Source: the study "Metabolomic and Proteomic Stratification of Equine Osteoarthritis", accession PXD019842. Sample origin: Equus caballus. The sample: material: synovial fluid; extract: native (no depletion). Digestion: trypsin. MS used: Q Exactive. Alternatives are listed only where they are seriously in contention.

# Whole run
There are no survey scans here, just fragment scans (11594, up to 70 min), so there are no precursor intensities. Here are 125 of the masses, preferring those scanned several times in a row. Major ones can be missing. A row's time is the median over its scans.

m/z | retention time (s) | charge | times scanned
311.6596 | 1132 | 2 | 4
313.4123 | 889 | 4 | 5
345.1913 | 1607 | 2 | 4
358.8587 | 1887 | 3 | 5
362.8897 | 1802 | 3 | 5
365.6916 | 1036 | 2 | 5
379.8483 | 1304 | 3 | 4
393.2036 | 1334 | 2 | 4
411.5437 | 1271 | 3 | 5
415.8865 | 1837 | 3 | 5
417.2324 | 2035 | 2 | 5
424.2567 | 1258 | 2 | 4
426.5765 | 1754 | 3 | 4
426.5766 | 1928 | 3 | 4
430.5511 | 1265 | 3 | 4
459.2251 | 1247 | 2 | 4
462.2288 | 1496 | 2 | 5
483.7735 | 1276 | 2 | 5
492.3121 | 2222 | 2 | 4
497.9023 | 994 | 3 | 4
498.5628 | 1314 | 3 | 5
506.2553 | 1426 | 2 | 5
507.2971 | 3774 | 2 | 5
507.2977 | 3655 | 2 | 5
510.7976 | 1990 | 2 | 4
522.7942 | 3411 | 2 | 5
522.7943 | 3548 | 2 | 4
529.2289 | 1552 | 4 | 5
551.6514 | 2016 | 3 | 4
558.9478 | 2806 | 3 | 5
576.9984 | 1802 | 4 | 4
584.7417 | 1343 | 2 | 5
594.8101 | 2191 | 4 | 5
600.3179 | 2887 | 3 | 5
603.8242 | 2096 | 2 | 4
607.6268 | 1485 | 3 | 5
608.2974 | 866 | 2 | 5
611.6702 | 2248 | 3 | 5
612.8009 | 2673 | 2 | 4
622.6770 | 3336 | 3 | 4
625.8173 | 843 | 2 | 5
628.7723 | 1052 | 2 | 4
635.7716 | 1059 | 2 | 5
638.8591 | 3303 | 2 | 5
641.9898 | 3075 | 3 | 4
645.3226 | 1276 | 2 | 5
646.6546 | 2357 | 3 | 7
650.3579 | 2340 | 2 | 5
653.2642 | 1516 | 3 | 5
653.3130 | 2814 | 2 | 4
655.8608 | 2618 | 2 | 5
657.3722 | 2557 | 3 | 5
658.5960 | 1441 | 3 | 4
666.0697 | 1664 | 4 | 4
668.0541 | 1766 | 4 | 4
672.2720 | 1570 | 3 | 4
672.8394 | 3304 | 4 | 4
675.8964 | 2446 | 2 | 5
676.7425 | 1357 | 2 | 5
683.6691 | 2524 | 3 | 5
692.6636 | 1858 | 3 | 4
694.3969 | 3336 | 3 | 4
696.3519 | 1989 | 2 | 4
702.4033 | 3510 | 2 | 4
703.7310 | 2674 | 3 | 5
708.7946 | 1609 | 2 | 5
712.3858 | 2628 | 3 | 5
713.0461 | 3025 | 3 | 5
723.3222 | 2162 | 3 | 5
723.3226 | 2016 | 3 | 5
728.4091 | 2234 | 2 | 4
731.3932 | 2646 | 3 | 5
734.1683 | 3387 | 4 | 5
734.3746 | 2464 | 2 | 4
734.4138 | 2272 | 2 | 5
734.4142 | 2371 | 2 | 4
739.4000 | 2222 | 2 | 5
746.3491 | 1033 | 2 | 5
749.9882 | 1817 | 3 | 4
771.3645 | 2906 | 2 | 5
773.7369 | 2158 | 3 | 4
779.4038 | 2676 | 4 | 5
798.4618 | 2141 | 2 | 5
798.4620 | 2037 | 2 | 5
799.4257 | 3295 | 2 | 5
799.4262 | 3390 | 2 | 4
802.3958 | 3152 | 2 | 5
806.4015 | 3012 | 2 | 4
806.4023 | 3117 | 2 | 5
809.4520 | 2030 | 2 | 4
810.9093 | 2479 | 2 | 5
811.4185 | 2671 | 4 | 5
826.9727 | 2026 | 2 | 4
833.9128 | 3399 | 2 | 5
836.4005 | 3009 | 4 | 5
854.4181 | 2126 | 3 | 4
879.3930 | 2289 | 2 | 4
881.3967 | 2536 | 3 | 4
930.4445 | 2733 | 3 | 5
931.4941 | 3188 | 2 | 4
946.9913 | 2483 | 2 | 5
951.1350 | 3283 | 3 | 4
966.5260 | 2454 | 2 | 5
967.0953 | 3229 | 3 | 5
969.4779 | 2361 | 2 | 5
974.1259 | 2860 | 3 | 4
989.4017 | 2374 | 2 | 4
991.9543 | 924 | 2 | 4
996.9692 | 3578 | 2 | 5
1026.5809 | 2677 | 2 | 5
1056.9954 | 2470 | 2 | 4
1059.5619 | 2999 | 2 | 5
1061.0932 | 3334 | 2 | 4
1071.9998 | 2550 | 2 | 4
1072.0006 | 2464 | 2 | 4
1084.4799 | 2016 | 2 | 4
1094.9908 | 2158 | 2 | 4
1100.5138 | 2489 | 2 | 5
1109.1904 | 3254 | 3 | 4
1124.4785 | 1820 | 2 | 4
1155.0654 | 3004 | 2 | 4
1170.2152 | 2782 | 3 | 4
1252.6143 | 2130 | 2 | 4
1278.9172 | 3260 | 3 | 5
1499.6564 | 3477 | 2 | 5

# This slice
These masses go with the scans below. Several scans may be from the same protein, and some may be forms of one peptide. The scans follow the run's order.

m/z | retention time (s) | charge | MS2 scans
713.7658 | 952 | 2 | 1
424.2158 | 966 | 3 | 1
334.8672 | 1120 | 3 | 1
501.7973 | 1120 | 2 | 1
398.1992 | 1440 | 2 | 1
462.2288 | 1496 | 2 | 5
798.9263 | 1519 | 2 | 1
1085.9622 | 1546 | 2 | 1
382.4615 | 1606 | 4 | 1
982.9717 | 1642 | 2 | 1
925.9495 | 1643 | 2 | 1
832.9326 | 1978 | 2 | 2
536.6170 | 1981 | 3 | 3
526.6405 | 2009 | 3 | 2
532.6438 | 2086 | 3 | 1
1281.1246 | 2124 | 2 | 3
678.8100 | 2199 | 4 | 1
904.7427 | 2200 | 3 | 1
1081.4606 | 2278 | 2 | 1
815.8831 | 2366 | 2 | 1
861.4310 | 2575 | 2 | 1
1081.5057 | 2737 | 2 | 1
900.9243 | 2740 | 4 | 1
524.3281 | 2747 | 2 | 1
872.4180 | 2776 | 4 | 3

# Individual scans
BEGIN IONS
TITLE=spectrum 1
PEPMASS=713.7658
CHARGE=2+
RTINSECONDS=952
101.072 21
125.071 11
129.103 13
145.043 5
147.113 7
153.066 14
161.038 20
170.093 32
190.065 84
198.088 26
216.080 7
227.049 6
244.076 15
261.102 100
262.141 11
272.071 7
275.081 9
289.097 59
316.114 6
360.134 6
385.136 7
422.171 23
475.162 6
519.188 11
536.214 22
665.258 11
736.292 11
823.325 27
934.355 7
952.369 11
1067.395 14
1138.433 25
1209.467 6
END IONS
Interpreted peaks: 147.113: y1 +K, 262.141: y2 +D, 422.171: y3 +C(+57.02), 536.214: y4 +N, 665.258: y5 +E, 736.292: y6 +A, 823.325: y7 +S, 952.369: y8 +E, 1067.395: y9 +D, 1138.433: y10 +A, 1209.467: y11 +A, 289.097: b2 +(+57.02)-C(+57.02)A, 360.134: b3 +A, 475.162: b4 +D, 129.103: y1-H2O, 519.188: y4-NH3, 934.355: y8-H2O, 190.065: a1, 261.102: a2, 275.081: internal NC(+57.02), 316.114: internal ADE
First choice: (+57.02)-C(+57.02)AADESAENC(+57.02)DK - 75%; anything else - 25%
Source protein: Albumin (ALB, P35747), if the peptide is right

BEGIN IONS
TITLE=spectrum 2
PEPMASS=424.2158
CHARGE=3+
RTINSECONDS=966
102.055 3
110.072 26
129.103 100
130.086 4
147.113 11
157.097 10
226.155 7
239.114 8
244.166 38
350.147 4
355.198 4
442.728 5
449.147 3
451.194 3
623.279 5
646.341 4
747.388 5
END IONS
Interpreted peaks: none
First choice: no confident match

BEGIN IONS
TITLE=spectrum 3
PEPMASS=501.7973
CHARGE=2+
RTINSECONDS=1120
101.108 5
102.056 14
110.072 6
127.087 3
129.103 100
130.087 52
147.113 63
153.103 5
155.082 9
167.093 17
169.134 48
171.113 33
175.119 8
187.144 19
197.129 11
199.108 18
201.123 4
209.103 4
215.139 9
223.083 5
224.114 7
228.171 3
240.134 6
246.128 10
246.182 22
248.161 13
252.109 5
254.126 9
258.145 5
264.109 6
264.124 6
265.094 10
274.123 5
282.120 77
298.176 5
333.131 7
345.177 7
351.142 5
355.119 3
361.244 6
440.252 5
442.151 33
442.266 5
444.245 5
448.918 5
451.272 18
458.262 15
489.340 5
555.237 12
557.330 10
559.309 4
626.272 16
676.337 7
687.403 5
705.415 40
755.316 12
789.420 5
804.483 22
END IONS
Interpreted peaks: 147.113: y1 +K, 248.161: y2 +T, 361.244: y3 +I, 489.340: y4 +K, 705.415: y6 +SE, 804.483: y7 +V, 451.272: y8^2+ +P, 199.108: b2 +TP, 298.176: b3 +V, 129.103: y1-H2O, 130.087: y1-NH3, 687.403: y6-H2O, 442.266: y8-H2O^2+, 171.113: a2, 345.177: internal SEK, 444.245: internal VSEK, 458.262: internal SEKI, 101.108: Imm-K, 102.056: Imm-E
First choice: TPVSEKITK - 99%
Source protein: Albumin (ALB, P35747)

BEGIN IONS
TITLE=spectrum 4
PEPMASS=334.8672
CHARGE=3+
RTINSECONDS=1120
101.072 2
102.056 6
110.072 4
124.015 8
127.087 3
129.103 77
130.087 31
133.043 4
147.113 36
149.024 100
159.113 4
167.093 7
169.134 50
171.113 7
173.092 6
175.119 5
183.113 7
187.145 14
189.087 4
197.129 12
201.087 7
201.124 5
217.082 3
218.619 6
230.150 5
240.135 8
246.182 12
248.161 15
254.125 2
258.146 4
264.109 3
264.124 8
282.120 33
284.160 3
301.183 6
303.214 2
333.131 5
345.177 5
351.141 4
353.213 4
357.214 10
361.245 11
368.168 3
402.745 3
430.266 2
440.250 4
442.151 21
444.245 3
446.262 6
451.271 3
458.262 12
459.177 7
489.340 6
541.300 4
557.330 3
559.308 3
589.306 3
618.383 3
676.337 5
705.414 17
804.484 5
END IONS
The same neutral mass as scan 3, in a different charge state and at about the same time. Shared peaks include that scan's y1, y2, y3, y4, y6, y7 and y8^2+.
Interpreted peaks: 147.113: y1 +K, 248.161: y2 +T, 361.245: y3 +I, 489.340: y4 +K, 618.383: y5 +E, 705.414: y6 +S, 353.213: y6^2+, 804.484: y7 +V, 402.745: y7^2+, 451.271: y8^2+ +P, 129.103: y1-H2O, 130.087: y1-NH3, 230.150: y2-H2O, 301.183: y5-NH3^2+, 171.113: a2, 284.160: internal PVS, 345.177: internal SEK, 444.245: internal VSEK, 458.262: internal SEKI, 541.300: internal PVSEK, 102.056: Imm-E
First choice: TPVSEKITK - 99%
Source protein: Albumin (ALB, P35747)

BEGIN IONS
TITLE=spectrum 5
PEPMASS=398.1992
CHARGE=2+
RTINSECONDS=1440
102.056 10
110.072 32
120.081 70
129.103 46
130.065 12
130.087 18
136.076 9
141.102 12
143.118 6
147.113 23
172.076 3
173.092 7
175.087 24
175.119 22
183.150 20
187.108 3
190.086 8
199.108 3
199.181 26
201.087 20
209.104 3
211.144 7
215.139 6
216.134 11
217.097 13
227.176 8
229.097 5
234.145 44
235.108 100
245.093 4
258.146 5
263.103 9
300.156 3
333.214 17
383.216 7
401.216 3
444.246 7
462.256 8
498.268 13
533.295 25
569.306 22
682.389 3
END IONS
Interpreted peaks: 147.113: y1 +K, 234.145: y2 +S, 333.214: y3 +V, 462.256: y4 +E, 533.295: y5 +A, 263.103: b2 +DF, 129.103: y1-H2O, 130.087: y1-NH3, 216.134: y2-H2O, 444.246: y4-H2O, 258.146: y5-H2O^2+, 245.093: b2-H2O, 235.108: a2, 173.092: internal AE-CO, 187.108: internal VS, 201.087: internal AE, 300.156: internal AEV, 102.056: Imm-E, 120.081: Imm-F
First choice: DFAEVSK - 99%
Source protein: Albumin (ALB, P35747)

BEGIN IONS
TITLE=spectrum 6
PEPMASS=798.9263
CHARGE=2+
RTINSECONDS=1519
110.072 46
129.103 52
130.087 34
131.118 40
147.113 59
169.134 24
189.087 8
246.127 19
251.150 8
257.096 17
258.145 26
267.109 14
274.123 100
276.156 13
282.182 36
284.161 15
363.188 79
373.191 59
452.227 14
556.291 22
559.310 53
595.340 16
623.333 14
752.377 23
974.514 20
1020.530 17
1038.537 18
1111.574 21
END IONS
Interpreted peaks: 147.113: y1 +K, 276.156: y2 +E, 363.188: y3 +S, 559.310: y5 +PV, 974.514: y8 +EK(+57.02)T, 1111.574: y9 +H, 556.291: y9^2+, 274.123: b2 +LC(+57.02), 373.191: b3 +V, 623.333: b5 +LH, 752.377: b6 +E, 1038.537: b8 +K(+57.02)T, 129.103: y1-H2O, 130.087: y1-NH3, 258.145: y2-H2O, 1020.530: b8-H2O, 246.127: a2, 595.340: a5, 251.150: internal LH, 267.109: internal HE, 284.161: internal PVS, 452.227: internal HEK(+57.02), 110.072: Imm-H
First choice: LC(+57.02)VLHEK(+57.02)TPVSEK - 70%; anything else - 30%
Source protein: Albumin (ALB, P35747), if the peptide is right

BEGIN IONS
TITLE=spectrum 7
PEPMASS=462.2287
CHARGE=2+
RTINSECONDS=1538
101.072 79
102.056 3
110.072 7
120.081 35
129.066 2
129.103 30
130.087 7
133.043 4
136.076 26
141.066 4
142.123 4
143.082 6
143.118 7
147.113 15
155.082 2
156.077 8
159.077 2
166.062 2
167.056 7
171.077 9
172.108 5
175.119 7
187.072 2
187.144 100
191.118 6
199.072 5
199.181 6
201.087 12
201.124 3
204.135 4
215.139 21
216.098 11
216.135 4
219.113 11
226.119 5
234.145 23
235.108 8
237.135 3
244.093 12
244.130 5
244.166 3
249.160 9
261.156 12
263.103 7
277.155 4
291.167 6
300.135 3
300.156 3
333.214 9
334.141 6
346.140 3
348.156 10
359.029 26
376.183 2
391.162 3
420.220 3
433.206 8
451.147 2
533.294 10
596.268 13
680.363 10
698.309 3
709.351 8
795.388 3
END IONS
Against scan 5, this peptide measures about 128.06 Da heavier. Recurring here: that scan's y1, y2, y3 and y5. Moved by the same mass: that scan's b2 to 391.162 (b3 here).
Interpreted peaks: 147.113: y1 +K, 234.145: y2 +S, 333.214: y3 +V, 533.294: y5 +AE, 680.363: y6 +F, 795.388: y7 +D, 129.066: b1 +(+57.02)-A, 244.093: b2 +D, 391.162: b3 +F, 129.103: y1-H2O, 130.087: y1-NH3, 216.135: y2-H2O, 101.072: a1, 216.098: a2, 300.156: internal AEV, 334.141: internal DFA, 348.156: internal FAE, 102.056: Imm-E, 120.081: Imm-F
First choice: (+57.02)-ADFAEVSK - 85%; anything else - 15%
Source protein: Albumin (ALB, P35747)

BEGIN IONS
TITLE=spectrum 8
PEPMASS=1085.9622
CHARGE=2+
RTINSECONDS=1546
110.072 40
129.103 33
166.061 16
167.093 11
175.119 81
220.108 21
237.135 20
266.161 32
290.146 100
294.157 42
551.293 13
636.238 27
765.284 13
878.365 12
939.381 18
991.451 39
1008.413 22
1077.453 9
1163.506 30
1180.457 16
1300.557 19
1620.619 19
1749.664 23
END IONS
Interpreted peaks: 175.119: y1 +R, 290.146: y2 +D, 636.238: y5 +C(+57.02)AD, 765.284: y6 +E, 878.365: y7 +L, 991.451: y8 +L, 1163.506: y10 +GD, 1300.557: y11 +H, 1620.619: y13 +C(+57.02)C(+57.02), 1749.664: y14 +E, 939.381: y15^2+ +K, 294.157: b2 +(+57.02)-VH, 551.293: b4 +KE, 1008.413: b7 +C(+57.02)C(+57.02)H, 1180.457: b9 +GD, 129.103: a1, 266.161: a2, 1077.453: p-NH3^2+, 110.072: Imm-H
First choice: (+57.02)-VHKEC(+57.02)C(+57.02)HGDLLEC(+57.02)ADDR - 40%; VH(+57.02)KEC(+57.02)C(+57.02)HGDLLEC(+57.02)ADDR - 30%; anything else - 30%
The site of the modification is ambiguous.
Source protein: Albumin (ALB, P35747), if the peptide is right

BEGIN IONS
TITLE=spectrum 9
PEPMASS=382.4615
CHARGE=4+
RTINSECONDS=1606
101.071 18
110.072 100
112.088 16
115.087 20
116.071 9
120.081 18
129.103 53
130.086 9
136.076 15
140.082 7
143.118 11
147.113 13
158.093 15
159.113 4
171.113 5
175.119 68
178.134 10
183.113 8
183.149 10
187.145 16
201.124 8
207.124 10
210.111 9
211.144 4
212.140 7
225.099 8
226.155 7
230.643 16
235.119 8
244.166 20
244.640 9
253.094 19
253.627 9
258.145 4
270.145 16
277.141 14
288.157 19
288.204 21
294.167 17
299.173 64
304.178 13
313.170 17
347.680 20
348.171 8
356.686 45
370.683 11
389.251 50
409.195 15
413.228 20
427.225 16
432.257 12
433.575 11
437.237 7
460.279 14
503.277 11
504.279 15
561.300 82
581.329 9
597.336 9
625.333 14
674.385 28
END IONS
Interpreted peaks: 175.119: y1 +R, 288.204: y2 +L, 389.251: y3 +T, 504.279: y4 +D, 561.300: y5 +G, 674.385: y6 +I, 503.277: y9^2+ +PPH, 581.329: y10^2+ +R, 433.575: y11^3+ +H, 427.225: b7^2+, 158.093: y1-NH3, 348.171: b3-H2O, 201.124: a2, 409.195: internal DHR, 110.072: Imm-H, 112.088: Imm-R-NH3
First choice: LDHRPPHIGDTLR - 99%
Source protein: C4a anaphylatoxin (LOC100059239, A0A9L0R7H5)

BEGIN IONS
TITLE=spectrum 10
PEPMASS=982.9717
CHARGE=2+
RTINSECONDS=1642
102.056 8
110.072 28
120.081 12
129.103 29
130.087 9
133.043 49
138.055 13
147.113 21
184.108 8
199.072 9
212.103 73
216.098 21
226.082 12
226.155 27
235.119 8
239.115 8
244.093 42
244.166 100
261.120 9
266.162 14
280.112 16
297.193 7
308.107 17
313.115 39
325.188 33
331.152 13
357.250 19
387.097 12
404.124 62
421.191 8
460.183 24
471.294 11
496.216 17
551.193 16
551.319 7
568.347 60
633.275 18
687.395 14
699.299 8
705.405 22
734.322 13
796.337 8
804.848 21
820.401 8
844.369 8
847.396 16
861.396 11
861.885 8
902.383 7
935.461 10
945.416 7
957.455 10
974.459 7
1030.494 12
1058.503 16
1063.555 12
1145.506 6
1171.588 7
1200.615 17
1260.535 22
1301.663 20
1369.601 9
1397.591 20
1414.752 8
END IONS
Interpreted peaks: 147.113: y1 +K, 244.166: y2 +P, 357.250: y3 +L, 471.294: y4 +N, 568.347: y5 +P, 705.405: y6 +H, 935.461: y8 +DD, 1063.555: y9 +K, 1200.615: y10 +H, 1301.663: y11 +T, 1414.752: y12 +L, 244.093: b2 +NE, 404.124: b3 +C(+57.02), 551.193: b4 +F, 902.383: b7 +LTH, 1145.506: b9 +KD, 1260.535: b10 +D, 1397.591: b11 +H, 699.299: b11^2+, 804.848: b13^2+ +PN, 861.396: b14^2+ +L, 129.103: y1-H2O, 130.087: y1-NH3, 226.155: y2-H2O, 551.319: y5-NH3, 226.082: b2-H2O, 387.097: b3-NH3, 796.337: b13-NH3^2+, 216.098: a2, 1369.601: a11, 974.459: p-NH3^2+, 184.108: internal PN-CO, 212.103: internal PN, 235.119: internal HP, 239.115: internal TH, 266.162: internal HK, 280.112: internal C(+57.02)F-CO, 308.107: internal C(+57.02)F, 325.188: internal PNL, 421.191: internal C(+57.02)FL, 496.216: internal HKDD, 102.056: Imm-E, 110.072: Imm-H, 120.081: Imm-F, 133.043: Imm-C(cam)
First choice: NEC(+57.02)FLTHKDDHPNLPK - 99%
Source protein: Albumin (ALB, P35747)

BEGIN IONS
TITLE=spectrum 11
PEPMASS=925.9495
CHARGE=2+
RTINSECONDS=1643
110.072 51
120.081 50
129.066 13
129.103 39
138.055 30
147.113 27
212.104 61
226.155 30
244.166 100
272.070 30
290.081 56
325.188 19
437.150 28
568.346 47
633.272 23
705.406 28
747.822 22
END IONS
Against scan 10, this peptide measures about 114.04 Da lighter. The peaks in common include scan 10's y1, y2, y5 and y6. Shifted by that mass, divided by the ion's charge: scan 10's b3 to 290.081 (b2 here), b4 to 437.150 (b3 here), b13^2+ to 747.822 (b12^2+ here).
Interpreted peaks: 147.113: y1 +K, 244.166: y2 +P, 568.346: y5 +PNL, 705.406: y6 +H, 290.081: b2 +EC(+57.02), 437.150: b3 +F, 747.822: b12^2+, 129.103: y1-H2O, 226.155: y2-H2O, 272.070: b2-H2O, 633.272: b5-H2O, 212.104: internal PN, 325.188: internal PNL, 110.072: Imm-H, 120.081: Imm-F
First choice: EC(+57.02)FLTHKDDHPNLPK - 99%
Source protein: Albumin (ALB, P35747)

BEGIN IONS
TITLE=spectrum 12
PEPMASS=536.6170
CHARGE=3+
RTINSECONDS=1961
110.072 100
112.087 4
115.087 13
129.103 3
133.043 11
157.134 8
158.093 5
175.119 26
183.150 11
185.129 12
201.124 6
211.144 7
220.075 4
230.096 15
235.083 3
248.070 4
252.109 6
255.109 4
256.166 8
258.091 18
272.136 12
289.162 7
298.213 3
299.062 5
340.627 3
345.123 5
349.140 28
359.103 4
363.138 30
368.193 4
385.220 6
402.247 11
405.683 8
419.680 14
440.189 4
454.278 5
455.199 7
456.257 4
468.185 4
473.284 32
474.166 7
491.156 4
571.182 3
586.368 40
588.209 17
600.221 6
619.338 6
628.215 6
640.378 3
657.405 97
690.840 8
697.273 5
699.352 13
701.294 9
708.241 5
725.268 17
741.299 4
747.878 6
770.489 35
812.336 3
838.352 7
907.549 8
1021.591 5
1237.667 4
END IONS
Interpreted peaks: 175.119: y1 +R, 289.162: y2 +N, 402.247: y3 +L, 473.284: y4 +A, 586.368: y5 +L, 657.405: y6 +A, 770.489: y7 +L, 907.549: y8 +H, 454.278: y8^2+, 1021.591: y9 +N, 1237.667: y11 +SE, 619.338: y11^2+, 699.352: y12^2+ +C(+57.02), 747.878: y13^2+ +P, 211.144: b2 +LP, 701.294: b6, 838.352: b7 +H, 419.680: b7^2+, 158.093: y1-NH3, 272.136: y2-NH3, 385.220: y3-NH3, 456.257: y4-NH3, 640.378: y6-NH3, 690.840: y12-NH3^2+, 183.150: a2, 157.134: internal LA-CO, 185.129: internal LA, 220.075: internal C(+57.02)S-CO, 230.096: internal PC(+57.02)-CO, 248.070: internal C(+57.02)S, 252.109: internal NH, 256.166: internal ALA, 258.091: internal PC(+57.02), 298.213: internal LAL, 345.123: internal PC(+57.02)S, 468.185: internal SENH, 474.166: internal PC(+57.02)SE, 491.156: internal C(+57.02)SEN, 588.209: internal PC(+57.02)SEN, 725.268: internal PC(+57.02)SENH, 110.072: Imm-H, 112.087: Imm-R-NH3, 133.043: Imm-C(cam)
First choice: LPC(+57.02)SENHLALALNR - 99%
Source protein: Albumin (ALB, P35747)

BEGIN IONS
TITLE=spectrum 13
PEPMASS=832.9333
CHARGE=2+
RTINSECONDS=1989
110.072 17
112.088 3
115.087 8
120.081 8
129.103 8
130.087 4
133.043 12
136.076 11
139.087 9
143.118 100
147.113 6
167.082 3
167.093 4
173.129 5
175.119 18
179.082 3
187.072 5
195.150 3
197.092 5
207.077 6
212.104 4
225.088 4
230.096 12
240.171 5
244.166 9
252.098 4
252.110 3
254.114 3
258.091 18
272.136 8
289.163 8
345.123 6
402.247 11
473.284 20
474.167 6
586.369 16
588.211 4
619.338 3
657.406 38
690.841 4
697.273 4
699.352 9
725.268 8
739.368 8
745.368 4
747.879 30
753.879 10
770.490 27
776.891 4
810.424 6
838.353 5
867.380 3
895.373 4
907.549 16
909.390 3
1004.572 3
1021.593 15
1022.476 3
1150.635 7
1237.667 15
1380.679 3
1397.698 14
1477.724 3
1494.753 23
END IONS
Compared with scan 12, this peptide measures about 57.02 Da heavier. Recurring here: scan 12's y6, y7, y8, y9, y11, y11^2+, y12^2+ and y13^2+. Moved by the same mass: that scan's b7 to 895.373.
Interpreted peaks: 175.119: y1 +R, 289.163: y2 +N, 402.247: y3 +L, 473.284: y4 +A, 586.369: y5 +L, 657.406: y6 +A, 770.490: y7 +L, 907.549: y8 +H, 1021.593: y9 +N, 1150.635: y10 +E, 1237.667: y11 +S, 619.338: y11^2+, 1397.698: y12 +C(+57.02), 699.352: y12^2+, 1494.753: y13 +P, 747.879: y13^2+, 895.373: b7, 272.136: y2-NH3, 1004.572: y9-NH3, 1380.679: y12-NH3, 690.841: y12-NH3^2+, 1477.724: y13-NH3, 739.368: y13-NH3^2+, 143.118: a1, 240.171: a2, 867.380: a7, 230.096: internal PC(+57.02)-CO, 252.110: internal NH, 258.091: internal PC(+57.02), 345.123: internal PC(+57.02)S, 474.167: internal PC(+57.02)SE, 588.211: internal PC(+57.02)SEN, 725.268: internal PC(+57.02)SENH, 110.072: Imm-H, 112.088: Imm-R-NH3, 133.043: Imm-C(cam)
First choice: (+57.02)-LPC(+57.02)SENHLALALNR - 90%
Source protein: Albumin (ALB, P35747)

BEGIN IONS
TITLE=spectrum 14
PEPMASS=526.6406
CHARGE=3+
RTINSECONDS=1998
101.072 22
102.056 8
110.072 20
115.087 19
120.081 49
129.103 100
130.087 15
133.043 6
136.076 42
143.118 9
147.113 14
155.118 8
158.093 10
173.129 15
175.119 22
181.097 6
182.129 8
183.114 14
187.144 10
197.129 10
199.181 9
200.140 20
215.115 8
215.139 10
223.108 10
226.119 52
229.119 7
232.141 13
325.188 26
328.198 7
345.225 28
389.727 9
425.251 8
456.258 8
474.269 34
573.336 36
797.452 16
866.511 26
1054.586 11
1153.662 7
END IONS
Interpreted peaks: 175.119: y1 +R, 232.141: y2 +G, 345.225: y3 +I, 474.269: y4 +E, 573.336: y5 +V, 866.511: y8 +PT(-18.01)L, 1054.586: y10 +ST, 1153.662: y11 +V, 200.140: b2 +KA, 425.251: b4 +PQ, 158.093: y1-NH3, 215.115: y2-NH3, 328.198: y3-NH3, 456.258: y4-H2O, 182.129: b2-H2O, 183.114: b2-NH3, 325.188: internal PQV, 101.072: Imm-Q, 102.056: Imm-E
First choice: KAPQVSTPT(-18.01)LVEIGR - 65%; KAPQVS(-18.01)TPTLVEIGR - 15%; KAPQVST(-18.01)PTLVEIGR - 10%; anything else - 10%
The site of the modification is ambiguous.
Source protein: Albumin (ALB, P35747)

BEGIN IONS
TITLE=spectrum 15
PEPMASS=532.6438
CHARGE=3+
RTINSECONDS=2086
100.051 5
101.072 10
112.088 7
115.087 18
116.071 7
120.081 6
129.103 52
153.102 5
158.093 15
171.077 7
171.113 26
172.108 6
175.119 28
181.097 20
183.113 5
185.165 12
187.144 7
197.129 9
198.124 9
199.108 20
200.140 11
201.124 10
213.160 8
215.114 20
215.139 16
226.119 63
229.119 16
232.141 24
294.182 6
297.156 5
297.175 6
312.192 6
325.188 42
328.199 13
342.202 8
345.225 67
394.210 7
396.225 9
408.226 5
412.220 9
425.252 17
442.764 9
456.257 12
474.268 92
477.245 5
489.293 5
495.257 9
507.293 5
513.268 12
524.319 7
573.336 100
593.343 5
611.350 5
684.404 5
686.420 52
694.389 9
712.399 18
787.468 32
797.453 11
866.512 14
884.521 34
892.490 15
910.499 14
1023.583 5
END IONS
Interpreted peaks: 175.119: y1 +R, 232.141: y2 +G, 345.225: y3 +I, 474.268: y4 +E, 573.336: y5 +V, 686.420: y6 +L, 787.468: y7 +T, 884.521: y8 +P, 442.764: y8^2+, 200.140: b2 +KA, 425.252: b4 +PQ, 524.319: b5 +V, 611.350: b6 +S, 712.399: b7 +T, 910.499: b9 +PT, 1023.583: b10 +L, 158.093: y1-NH3, 215.114: y2-NH3, 328.199: y3-NH3, 456.257: y4-H2O, 866.512: y8-H2O, 183.113: b2-NH3, 408.226: b4-NH3, 507.293: b5-NH3, 593.343: b6-H2O, 297.175: b6-H2O^2+, 694.389: b7-H2O, 396.225: b8-H2O^2+, 892.490: b9-H2O, 684.404: a7, 171.113: internal IG, 181.097: internal TP-H2O, 185.165: internal LV-CO, 187.144: internal TL-CO, 197.129: internal TL-H2O, 198.124: internal PQ-CO, 199.108: internal TP, 201.124: internal VE-CO, 213.160: internal LV, 215.139: internal TL, 226.119: internal PQ, 229.119: internal VE, 294.182: internal PTL-H2O, 297.156: internal APQ, 312.192: internal PTL, 325.188: internal PQV, 342.202: internal LVE, 412.220: internal PQVS, 513.268: internal PQVST, 101.072: Imm-Q, 112.088: Imm-R-NH3
First choice: KAPQVSTPTLVEIGR - 99%
Source protein: Albumin (ALB, P35747)

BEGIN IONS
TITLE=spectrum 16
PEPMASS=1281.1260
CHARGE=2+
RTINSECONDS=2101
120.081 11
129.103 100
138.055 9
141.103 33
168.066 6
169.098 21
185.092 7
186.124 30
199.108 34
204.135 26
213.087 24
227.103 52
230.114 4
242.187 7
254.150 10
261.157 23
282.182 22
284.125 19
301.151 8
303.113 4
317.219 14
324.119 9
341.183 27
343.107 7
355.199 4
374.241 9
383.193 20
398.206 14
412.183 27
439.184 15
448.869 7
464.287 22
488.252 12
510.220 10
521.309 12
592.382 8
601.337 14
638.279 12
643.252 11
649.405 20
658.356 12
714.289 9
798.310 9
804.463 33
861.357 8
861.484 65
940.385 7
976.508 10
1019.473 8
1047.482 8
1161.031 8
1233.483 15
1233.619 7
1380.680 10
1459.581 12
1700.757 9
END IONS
Interpreted peaks: 204.135: y2 +GK, 317.219: y3 +L, 464.287: y4 +F, 649.405: y5 +K(+57.02), 861.484: y7 +PD, 976.508: y8 +D, 1233.619: y10 +QE, 1380.680: y11 +F, 1047.482: y18^2+, 242.187: b2 +LK, 1700.757: b15, 129.103: y1-H2O, 186.124: y2-H2O, 284.125: internal PDA, 303.113: internal C(+57.02)AA, 355.199: internal KPE, 398.206: internal PDK(+57.02), 412.183: internal PDAQ, 439.184: internal PEPD, 510.220: internal PEPDA, 638.279: internal PEPDAQ, 643.252: internal PDAQC(+57.02)A, 658.356: internal PDK(+57.02)FL, 120.081: Imm-F
First choice: LKPEPDAQC(+57.02)AAFQEDPDK(+57.02)FLGK - 20%; LKPEPDAQC(+57.02)AAFQEDPDKFLGK(+57.02) - 10%; LKPEPDAQC(+57.02)AAFQEDPD(+57.02)KFLGK - 5%; anything else - 65%
The site of the modification is ambiguous.
Source protein: Albumin (ALB, P35747), if the peptide is right

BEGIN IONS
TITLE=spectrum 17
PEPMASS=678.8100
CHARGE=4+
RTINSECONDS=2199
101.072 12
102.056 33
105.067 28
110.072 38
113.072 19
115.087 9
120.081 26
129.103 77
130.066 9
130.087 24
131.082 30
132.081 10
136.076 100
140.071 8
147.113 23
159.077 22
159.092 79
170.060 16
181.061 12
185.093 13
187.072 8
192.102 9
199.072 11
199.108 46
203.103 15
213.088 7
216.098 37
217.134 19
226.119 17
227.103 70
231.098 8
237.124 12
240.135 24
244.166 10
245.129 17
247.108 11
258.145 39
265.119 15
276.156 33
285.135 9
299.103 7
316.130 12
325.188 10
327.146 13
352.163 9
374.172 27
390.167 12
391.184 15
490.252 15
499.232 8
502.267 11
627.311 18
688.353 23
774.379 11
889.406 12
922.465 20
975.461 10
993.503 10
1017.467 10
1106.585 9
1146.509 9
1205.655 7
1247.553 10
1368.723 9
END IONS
Interpreted peaks: 147.113: y1 +K, 276.156: y2 +E, 391.184: y3 +D, 490.252: y4 +V, 627.311: y5 +H, 774.379: y6 +F, 889.406: y7 +D, 1017.467: y8 +Q, 1146.509: y9 +E, 1247.553: y10 +T, 159.077: b2 +GT, 975.461: b8, 129.103: y1-H2O, 130.087: y1-NH3, 258.145: y2-H2O, 327.146: b3-H2O, 131.082: a2, 185.093: internal TT-H2O, 199.108: internal EP-CO, 203.103: internal TT, 213.088: internal TE-H2O, 217.134: internal PF-CO, 227.103: internal EP, 231.098: internal TE, 237.124: internal YT-CO, 245.129: internal PF, 247.108: internal YT-H2O, 265.119: internal YT, 285.135: internal FH, 316.130: internal WE, 352.163: internal HVD, 374.172: internal PFE, 390.167: internal PEY, 499.232: internal DFHV, 502.267: internal EKPF, 101.072: Imm-Q, 102.056: Imm-E, 110.072: Imm-H, 120.081: Imm-F, 136.076: Imm-Y, 159.092: Imm-W
First choice: GTWEKPFEPEYTTEQDFHVDEK - 99%
Source protein: Alpha-1-antiproteinase 2 (P38029)

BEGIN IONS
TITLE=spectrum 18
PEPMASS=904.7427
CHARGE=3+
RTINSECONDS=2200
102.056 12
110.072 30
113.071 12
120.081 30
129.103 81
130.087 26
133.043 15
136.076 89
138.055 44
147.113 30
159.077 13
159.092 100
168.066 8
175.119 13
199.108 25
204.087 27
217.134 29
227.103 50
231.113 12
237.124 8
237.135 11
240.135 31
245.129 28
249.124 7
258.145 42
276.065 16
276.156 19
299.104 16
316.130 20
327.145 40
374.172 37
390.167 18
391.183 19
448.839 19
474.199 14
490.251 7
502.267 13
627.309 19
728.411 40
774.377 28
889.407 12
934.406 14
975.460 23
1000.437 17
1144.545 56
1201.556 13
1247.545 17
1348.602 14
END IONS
The same neutral mass as scan 17, in a different charge state and at about the same time. Recurring here: scan 17's y1, y2, y3, y4, y5, y6, y7 and y10.
Interpreted peaks: 147.113: y1 +K, 276.156: y2 +E, 391.183: y3 +D, 490.251: y4 +V, 627.309: y5 +H, 774.377: y6 +F, 889.407: y7 +D, 1247.545: y10 +TEQ, 1348.602: y11 +T, 159.077: b2 +GT, 474.199: b4 +WE, 975.460: b8, 1201.556: b10 +PE, 129.103: y1-H2O, 130.087: y1-NH3, 258.145: y2-H2O, 1000.437: y8-NH3, 327.145: b3-H2O, 199.108: internal EP-CO, 217.134: internal PF-CO, 227.103: internal EP, 237.135: internal HV, 245.129: internal PF, 316.130: internal WE, 374.172: internal PFE, 390.167: internal PEY, 502.267: internal EKPF, 102.056: Imm-E, 110.072: Imm-H, 120.081: Imm-F, 136.076: Imm-Y, 159.092: Imm-W
First choice: GTWEKPFEPEYTTEQDFHVDEK - 99%
Source protein: Alpha-1-antiproteinase 2 (P38029)

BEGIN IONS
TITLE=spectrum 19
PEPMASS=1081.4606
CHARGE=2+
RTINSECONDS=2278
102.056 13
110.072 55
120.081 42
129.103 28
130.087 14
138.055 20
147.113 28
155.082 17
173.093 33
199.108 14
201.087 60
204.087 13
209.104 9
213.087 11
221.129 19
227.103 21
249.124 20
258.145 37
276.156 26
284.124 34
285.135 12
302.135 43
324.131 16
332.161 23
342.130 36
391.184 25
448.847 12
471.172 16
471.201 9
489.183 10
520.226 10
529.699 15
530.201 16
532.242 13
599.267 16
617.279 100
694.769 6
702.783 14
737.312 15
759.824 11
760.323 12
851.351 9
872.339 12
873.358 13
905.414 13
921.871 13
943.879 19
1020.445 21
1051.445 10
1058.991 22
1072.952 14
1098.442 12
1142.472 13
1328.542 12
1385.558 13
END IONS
Interpreted peaks: 147.113: y1 +K, 276.156: y2 +E, 391.184: y3 +D, 520.226: y4 +E, 617.279: y5 +P, 1328.542: y11, 201.087: b2 +AE, 302.135: b3 +T, 905.414: b8, 529.699: b9^2+ +D(+37.95), 943.879: b16^2+, 129.103: y1-H2O, 130.087: y1-NH3, 258.145: y2-H2O, 599.267: y5-H2O, 284.124: b3-H2O, 532.242: b5-H2O, 173.093: a2, 1072.952: p-NH3^2+, 199.108: internal PE-CO, 209.104: internal HA, 221.129: internal TF-CO, 227.103: internal PE, 249.124: internal TF, 285.135: internal FH, 342.130: internal PED, 471.172: internal PEDE, 102.056: Imm-E, 110.072: Imm-H, 120.081: Imm-F, 530.201: b9^2+ iso1
First choice: AETFTFHADIC(+57.02)TLPEDEK with a calcium ion in place of two protons (+37.947 Da); the site is not settled - 90%
Source protein: Albumin (ALB, P35747)

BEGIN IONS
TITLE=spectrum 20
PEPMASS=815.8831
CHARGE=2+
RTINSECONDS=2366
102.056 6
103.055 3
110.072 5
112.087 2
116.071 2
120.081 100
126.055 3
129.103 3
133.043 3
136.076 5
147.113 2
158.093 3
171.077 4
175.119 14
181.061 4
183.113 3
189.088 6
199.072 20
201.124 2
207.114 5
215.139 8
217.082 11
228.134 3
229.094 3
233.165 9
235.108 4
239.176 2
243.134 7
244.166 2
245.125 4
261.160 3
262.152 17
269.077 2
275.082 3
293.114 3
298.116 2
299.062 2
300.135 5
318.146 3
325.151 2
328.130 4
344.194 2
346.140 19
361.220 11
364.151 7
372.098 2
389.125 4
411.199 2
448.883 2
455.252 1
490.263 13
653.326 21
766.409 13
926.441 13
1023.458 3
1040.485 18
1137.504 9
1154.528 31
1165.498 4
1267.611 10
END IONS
Interpreted peaks: 175.119: y1 +R, 262.152: y2 +S, 361.220: y3 +V, 490.263: y4 +E, 653.326: y5 +Y, 766.409: y6 +I, 926.441: y7 +C(+57.02), 1040.485: y8 +N, 1154.528: y9 +N, 1267.611: y10 +L, 217.082: b2 +ES, 364.151: b3 +F, 158.093: y1-NH3, 245.125: y2-NH3, 344.194: y3-NH3, 1023.458: y8-NH3, 1137.504: y9-NH3, 199.072: b2-H2O, 346.140: b3-H2O, 102.056: a1, 189.088: a2, 207.114: internal SF-CO, 228.134: internal LN, 229.094: internal NN, 233.165: internal FL-CO, 235.108: internal SF, 261.160: internal FL, 275.082: internal NC(+57.02), 293.114: internal YE, 389.125: internal NNC(+57.02), 112.087: Imm-R-NH3, 120.081: Imm-F, 133.043: Imm-C(cam), 136.076: Imm-Y
First choice: ESFLNNC(+57.02)IYEVSR - 99%
Source protein: Afamin (AFM, F7B3I5)

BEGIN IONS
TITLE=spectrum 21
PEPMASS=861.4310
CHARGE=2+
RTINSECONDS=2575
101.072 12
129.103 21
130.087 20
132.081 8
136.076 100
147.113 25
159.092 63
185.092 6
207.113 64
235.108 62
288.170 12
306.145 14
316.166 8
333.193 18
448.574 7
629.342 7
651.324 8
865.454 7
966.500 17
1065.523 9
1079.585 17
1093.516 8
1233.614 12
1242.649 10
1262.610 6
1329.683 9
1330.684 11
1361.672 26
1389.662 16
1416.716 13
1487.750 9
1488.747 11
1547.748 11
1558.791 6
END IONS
Interpreted peaks: none
First choice: no confident match

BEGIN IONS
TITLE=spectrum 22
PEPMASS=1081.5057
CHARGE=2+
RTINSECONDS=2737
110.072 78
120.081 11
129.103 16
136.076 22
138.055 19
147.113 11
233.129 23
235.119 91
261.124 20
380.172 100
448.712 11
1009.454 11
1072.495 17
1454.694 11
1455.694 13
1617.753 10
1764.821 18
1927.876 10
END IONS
Interpreted peaks: 147.113: y1 +K, 1454.694: y12, 1617.753: y13 +Y, 1764.821: y14 +F, 1927.876: y15 +Y, 235.119: b2 +HP, 129.103: y1-H2O, 380.172: b3-H2O, 1072.495: p-H2O^2+, 233.129: internal PY-CO, 261.124: internal PY, 110.072: Imm-H, 120.081: Imm-F, 136.076: Imm-Y, 1455.694: y12 iso1
First choice: HPYFYGPELLFHAEEYK plus a sodium ion in place of a proton (+21.982 Da), site not determined - 40%; anything else - 60%
Source protein: Albumin (ALB, P35747), if the peptide is right

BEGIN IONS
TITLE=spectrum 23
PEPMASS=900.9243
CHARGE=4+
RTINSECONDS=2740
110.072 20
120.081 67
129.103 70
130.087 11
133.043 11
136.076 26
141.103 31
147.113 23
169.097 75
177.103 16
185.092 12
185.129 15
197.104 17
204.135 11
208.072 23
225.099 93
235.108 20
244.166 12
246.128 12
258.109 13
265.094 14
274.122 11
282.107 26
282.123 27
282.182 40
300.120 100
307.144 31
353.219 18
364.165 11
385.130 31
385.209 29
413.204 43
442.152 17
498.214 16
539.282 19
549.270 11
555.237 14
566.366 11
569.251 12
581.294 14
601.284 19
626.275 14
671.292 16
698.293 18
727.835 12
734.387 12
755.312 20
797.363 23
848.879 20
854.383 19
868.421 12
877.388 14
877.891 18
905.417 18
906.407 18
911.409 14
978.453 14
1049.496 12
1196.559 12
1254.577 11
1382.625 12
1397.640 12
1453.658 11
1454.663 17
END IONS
Interpreted peaks: none
First choice: no confident match

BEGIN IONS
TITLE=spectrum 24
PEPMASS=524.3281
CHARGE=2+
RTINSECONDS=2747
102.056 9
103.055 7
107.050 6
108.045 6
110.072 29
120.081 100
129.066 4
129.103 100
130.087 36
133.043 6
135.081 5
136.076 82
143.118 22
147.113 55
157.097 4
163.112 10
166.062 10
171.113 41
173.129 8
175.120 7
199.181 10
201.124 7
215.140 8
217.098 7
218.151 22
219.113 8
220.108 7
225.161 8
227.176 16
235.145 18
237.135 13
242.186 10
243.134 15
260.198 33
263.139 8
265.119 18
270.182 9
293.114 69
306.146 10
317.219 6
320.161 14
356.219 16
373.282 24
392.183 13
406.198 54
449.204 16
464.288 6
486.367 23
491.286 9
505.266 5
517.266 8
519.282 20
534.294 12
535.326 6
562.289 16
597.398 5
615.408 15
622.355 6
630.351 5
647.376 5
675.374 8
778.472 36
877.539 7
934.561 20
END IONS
Interpreted peaks: 147.113: y1 +K, 260.198: y2 +L, 373.282: y3 +L, 486.367: y4 +L, 615.408: y5 +E, 778.472: y6 +Y, 877.539: y7 +V, 934.561: y8 +G, 171.113: b2 +LG, 270.182: b3 +V, 562.289: b5 +YE, 675.374: b6 +L, 129.103: y1-H2O, 130.087: y1-NH3, 597.398: y5-H2O, 143.118: a2, 242.186: a3, 534.294: a5, 647.376: a6, 320.161: internal GVY, 356.219: internal ELL, 392.183: internal VYE, 406.198: internal YEL, 449.204: internal GVYE, 505.266: internal VYEL, 519.282: internal YELL, 102.056: Imm-E, 136.076: Imm-Y
First choice: LGVYELLLK - 99%
Source protein: Inter-alpha-trypsin inhibitor heavy chain 4 (ITIH4, A0A3Q2H3F6)

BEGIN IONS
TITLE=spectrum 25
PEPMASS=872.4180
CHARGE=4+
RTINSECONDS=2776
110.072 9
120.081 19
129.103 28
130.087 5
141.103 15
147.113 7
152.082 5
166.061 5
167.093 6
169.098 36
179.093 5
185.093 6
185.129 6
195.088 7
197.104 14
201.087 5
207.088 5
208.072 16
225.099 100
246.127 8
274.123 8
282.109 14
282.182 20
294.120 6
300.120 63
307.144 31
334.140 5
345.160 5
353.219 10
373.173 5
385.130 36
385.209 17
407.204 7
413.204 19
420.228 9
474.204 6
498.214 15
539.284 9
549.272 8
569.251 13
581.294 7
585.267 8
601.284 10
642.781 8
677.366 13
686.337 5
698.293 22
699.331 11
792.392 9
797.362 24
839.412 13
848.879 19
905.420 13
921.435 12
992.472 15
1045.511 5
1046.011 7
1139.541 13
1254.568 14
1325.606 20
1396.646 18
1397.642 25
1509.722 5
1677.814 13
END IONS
Interpreted peaks: 147.113: y1 +K, 307.144: y2 +C(+57.02), 420.228: y3 +I, 549.272: y4 +E, 677.366: y5 +K, 792.392: y6 +D, 921.435: y7 +E, 992.472: y8 +A, 1139.541: y9 +F, 1254.568: y10 +D, 1325.606: y11 +A, 1396.646: y12 +A, 1509.722: y13 +L, 1677.814: y15 +PA, 839.412: y15^2+, 1045.511: y19^2+, 225.099: b2 +SH, 385.130: b3 +C(+57.02), 498.214: b4 +I, 569.251: b5 +A, 698.293: b6 +E, 797.362: b7 +V, 585.267: b10^2+ +KED, 642.781: b11^2+ +D, 1397.642: b12 +L, 848.879: b15^2+ +PSD, 905.420: b16^2+ +L, 1046.011: b19^2+ +PAL, 129.103: y1-H2O, 130.087: y1-NH3, 207.088: b2-H2O, 197.104: a2, 141.103: internal PA-CO, 169.098: internal PA, 185.093: internal PS, 185.129: internal IA, 201.087: internal AE, 246.127: internal C(+57.02)I-CO, 274.123: internal C(+57.02)I, 282.109: internal PSD-H2O, 282.182: internal LPA, 300.120: internal PSD, 334.140: internal ADF, 345.160: internal C(+57.02)IA, 353.219: internal PALA, 373.173: internal KED, 413.204: internal DLPS, 474.204: internal C(+57.02)IAE, 539.284: internal PALAAD, 581.294: internal PSDLPA, 110.072: Imm-H, 120.081: Imm-F
First choice: SHC(+57.02)IAEVKEDDLPSDLPALAADFAEDKEIC(+57.02)K - 99%
Source protein: Albumin (ALB, P35747)

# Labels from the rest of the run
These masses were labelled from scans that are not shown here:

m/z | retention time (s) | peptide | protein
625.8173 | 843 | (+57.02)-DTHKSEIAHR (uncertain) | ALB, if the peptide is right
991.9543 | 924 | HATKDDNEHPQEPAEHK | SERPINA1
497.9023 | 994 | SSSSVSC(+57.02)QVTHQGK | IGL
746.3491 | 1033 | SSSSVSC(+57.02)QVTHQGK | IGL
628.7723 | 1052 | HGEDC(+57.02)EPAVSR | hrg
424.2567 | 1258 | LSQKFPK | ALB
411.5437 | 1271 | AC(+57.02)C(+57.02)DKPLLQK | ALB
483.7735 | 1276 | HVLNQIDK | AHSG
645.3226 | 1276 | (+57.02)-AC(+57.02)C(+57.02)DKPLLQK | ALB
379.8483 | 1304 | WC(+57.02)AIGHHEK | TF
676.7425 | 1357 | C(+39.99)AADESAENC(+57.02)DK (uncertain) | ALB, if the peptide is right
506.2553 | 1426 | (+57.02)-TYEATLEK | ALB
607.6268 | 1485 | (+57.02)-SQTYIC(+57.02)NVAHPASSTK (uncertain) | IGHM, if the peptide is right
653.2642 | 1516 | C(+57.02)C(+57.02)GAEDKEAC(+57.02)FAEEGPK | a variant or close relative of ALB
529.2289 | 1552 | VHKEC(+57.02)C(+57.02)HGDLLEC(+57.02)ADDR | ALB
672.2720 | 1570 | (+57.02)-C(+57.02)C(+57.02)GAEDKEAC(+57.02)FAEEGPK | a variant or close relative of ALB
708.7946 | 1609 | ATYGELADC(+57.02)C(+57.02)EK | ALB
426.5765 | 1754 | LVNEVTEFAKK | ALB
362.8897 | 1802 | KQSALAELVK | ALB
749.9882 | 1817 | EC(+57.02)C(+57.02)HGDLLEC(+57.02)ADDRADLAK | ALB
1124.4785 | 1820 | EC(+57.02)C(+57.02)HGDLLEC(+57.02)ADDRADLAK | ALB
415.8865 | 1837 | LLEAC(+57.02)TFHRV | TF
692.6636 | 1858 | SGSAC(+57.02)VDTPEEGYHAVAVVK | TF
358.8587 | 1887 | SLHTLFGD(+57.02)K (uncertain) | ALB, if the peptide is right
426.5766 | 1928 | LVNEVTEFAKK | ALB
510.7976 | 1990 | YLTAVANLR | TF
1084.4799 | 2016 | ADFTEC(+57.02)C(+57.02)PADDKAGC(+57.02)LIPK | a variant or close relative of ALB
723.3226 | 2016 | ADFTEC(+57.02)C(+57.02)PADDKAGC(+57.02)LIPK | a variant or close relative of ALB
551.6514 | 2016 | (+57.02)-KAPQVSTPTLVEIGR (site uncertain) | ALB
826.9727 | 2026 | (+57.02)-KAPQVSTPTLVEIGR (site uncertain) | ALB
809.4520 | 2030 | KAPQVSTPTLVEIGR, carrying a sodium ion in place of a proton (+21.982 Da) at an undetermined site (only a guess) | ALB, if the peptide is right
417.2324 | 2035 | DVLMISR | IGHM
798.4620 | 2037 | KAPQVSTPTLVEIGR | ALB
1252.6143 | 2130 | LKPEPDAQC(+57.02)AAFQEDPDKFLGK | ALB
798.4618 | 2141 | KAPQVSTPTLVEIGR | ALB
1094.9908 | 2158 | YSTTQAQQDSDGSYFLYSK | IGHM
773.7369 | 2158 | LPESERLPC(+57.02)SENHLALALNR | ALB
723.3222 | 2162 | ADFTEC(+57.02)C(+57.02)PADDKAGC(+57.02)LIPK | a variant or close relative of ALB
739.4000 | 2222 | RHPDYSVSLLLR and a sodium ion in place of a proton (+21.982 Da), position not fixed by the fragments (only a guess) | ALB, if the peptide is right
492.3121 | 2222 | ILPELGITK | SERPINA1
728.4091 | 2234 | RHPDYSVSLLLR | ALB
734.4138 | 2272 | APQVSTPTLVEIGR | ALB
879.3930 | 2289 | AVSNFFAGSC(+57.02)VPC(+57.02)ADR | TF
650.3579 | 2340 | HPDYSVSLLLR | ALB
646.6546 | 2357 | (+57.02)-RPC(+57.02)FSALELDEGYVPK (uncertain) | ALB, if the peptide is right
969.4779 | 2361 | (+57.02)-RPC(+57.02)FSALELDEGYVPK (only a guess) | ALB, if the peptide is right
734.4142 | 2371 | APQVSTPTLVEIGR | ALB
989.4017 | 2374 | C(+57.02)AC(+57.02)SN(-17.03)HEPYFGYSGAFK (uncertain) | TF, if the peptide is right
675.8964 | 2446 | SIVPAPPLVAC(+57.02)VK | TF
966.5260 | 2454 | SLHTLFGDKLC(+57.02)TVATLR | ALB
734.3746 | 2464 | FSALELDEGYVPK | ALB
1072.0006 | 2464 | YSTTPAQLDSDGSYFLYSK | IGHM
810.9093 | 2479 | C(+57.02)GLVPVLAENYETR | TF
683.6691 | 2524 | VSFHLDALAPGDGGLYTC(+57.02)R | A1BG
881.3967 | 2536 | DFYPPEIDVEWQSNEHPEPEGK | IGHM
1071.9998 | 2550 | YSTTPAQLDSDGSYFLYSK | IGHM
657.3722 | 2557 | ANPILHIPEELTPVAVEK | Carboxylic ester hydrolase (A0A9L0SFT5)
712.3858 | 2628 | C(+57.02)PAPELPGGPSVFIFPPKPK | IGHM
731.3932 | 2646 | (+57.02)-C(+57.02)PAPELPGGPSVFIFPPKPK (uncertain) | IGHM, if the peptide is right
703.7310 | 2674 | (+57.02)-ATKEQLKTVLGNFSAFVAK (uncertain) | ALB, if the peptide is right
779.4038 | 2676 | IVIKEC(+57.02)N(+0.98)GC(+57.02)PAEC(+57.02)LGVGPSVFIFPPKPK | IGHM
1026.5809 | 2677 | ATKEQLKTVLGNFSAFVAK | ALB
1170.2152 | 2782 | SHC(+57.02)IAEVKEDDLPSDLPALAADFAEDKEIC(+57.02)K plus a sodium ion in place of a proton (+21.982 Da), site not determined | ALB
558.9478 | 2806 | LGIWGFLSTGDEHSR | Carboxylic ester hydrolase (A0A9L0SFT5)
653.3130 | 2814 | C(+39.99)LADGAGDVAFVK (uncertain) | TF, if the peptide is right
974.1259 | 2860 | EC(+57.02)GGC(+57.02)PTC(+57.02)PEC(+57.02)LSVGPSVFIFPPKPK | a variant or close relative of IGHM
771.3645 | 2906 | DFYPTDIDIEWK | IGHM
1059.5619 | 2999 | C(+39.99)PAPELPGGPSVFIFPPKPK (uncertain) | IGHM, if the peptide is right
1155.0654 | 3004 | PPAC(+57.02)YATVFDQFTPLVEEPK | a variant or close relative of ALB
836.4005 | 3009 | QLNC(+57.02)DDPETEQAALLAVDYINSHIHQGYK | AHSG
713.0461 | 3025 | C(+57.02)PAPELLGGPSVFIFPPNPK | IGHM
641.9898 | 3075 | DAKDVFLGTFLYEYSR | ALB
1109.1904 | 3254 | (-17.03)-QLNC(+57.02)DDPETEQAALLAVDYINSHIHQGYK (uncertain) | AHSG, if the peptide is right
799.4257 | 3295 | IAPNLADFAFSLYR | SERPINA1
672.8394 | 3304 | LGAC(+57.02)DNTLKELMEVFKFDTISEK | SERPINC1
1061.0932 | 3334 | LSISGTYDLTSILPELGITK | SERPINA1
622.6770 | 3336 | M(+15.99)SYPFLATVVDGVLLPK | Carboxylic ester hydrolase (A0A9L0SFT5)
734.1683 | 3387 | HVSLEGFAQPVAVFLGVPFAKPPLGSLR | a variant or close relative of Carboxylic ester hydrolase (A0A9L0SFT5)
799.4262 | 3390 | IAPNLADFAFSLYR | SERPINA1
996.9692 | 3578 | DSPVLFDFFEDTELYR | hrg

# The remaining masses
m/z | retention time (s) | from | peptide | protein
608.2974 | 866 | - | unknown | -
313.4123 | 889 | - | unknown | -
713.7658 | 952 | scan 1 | (+57.02)-C(+57.02)AADESAENC(+57.02)DK (uncertain) | ALB, if the peptide is right
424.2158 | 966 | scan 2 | unknown | -
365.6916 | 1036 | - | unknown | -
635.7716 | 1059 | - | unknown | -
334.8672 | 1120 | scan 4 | TPVSEKITK | ALB
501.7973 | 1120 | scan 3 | TPVSEKITK | ALB
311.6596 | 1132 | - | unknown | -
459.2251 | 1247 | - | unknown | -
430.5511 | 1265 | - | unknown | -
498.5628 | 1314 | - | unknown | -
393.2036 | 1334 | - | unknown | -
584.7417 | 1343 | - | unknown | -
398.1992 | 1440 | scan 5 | DFAEVSK | ALB
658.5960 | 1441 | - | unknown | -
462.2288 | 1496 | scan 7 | (+57.02)-ADFAEVSK | ALB
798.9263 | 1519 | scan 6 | LC(+57.02)VLHEK(+57.02)TPVSEK (uncertain) | ALB, if the peptide is right
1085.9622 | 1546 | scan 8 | (+57.02)-VHKEC(+57.02)C(+57.02)HGDLLEC(+57.02)ADDR (only a guess) | ALB, if the peptide is right
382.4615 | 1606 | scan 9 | LDHRPPHIGDTLR | C4a anaphylatoxin (A0A9L0R7H5)
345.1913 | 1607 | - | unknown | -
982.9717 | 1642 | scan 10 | NEC(+57.02)FLTHKDDHPNLPK | ALB
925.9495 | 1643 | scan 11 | EC(+57.02)FLTHKDDHPNLPK | ALB
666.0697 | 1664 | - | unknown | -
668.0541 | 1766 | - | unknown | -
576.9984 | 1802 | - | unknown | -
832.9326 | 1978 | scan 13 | (+57.02)-LPC(+57.02)SENHLALALNR | ALB
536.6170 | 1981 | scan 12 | LPC(+57.02)SENHLALALNR | ALB
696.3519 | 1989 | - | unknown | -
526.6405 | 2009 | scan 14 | KAPQVSTPT(-18.01)LVEIGR (site uncertain) | ALB
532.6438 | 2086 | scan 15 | KAPQVSTPTLVEIGR | ALB
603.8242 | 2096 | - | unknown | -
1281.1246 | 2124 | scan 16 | LKPEPDAQC(+57.02)AAFQEDPDK(+57.02)FLGK (only a guess) | ALB, if the peptide is right
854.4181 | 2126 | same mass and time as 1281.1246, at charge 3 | LKPEPDAQC(+57.02)AAFQEDPDK(+57.02)FLGK (only a guess) | ALB, if the peptide is right
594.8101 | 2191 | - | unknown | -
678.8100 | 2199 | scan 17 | GTWEKPFEPEYTTEQDFHVDEK | Alpha-1-antiproteinase 2 (P38029)
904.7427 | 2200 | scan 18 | GTWEKPFEPEYTTEQDFHVDEK | Alpha-1-antiproteinase 2 (P38029)
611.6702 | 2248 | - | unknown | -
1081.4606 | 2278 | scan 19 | AETFTFHADIC(+57.02)TLPEDEK with a calcium ion in place of two protons (+37.947 Da) (unlocalised) | ALB
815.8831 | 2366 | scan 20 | ESFLNNC(+57.02)IYEVSR | AFM
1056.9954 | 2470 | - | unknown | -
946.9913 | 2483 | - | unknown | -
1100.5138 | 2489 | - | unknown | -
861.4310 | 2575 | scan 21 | unknown | -
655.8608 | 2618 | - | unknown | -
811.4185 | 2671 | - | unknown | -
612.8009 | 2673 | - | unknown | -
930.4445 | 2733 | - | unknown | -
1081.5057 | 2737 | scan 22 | HPYFYGPELLFHAEEYK with a sodium ion in place of a proton (+21.982 Da); the site is not settled (only a guess) | ALB, if the peptide is right
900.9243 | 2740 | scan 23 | unknown | -
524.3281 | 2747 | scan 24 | LGVYELLLK | ITIH4
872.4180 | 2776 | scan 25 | SHC(+57.02)IAEVKEDDLPSDLPALAADFAEDKEIC(+57.02)K | ALB
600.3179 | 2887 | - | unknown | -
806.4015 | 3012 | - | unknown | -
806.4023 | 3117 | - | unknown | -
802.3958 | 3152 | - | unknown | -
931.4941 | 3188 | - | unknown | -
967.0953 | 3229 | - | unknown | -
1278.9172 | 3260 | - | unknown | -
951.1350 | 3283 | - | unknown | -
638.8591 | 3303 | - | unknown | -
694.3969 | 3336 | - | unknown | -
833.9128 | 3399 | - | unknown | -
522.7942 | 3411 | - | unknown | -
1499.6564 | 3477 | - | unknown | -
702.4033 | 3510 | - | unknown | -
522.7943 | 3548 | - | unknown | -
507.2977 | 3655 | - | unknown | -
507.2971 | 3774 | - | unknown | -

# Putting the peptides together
- Scans 3, 4, 5, 7, 10, 11, 12, 13, 14, 15, 19 and 25: 9 peptides of Albumin (ALB, P35747). These scans cover residues 123-138, 249-256, 310-340, 437-451, 469-482, 490-498 and 527-544 of its 607 residues. Scans 1, 6, 8, 16 and 22 may belong here too.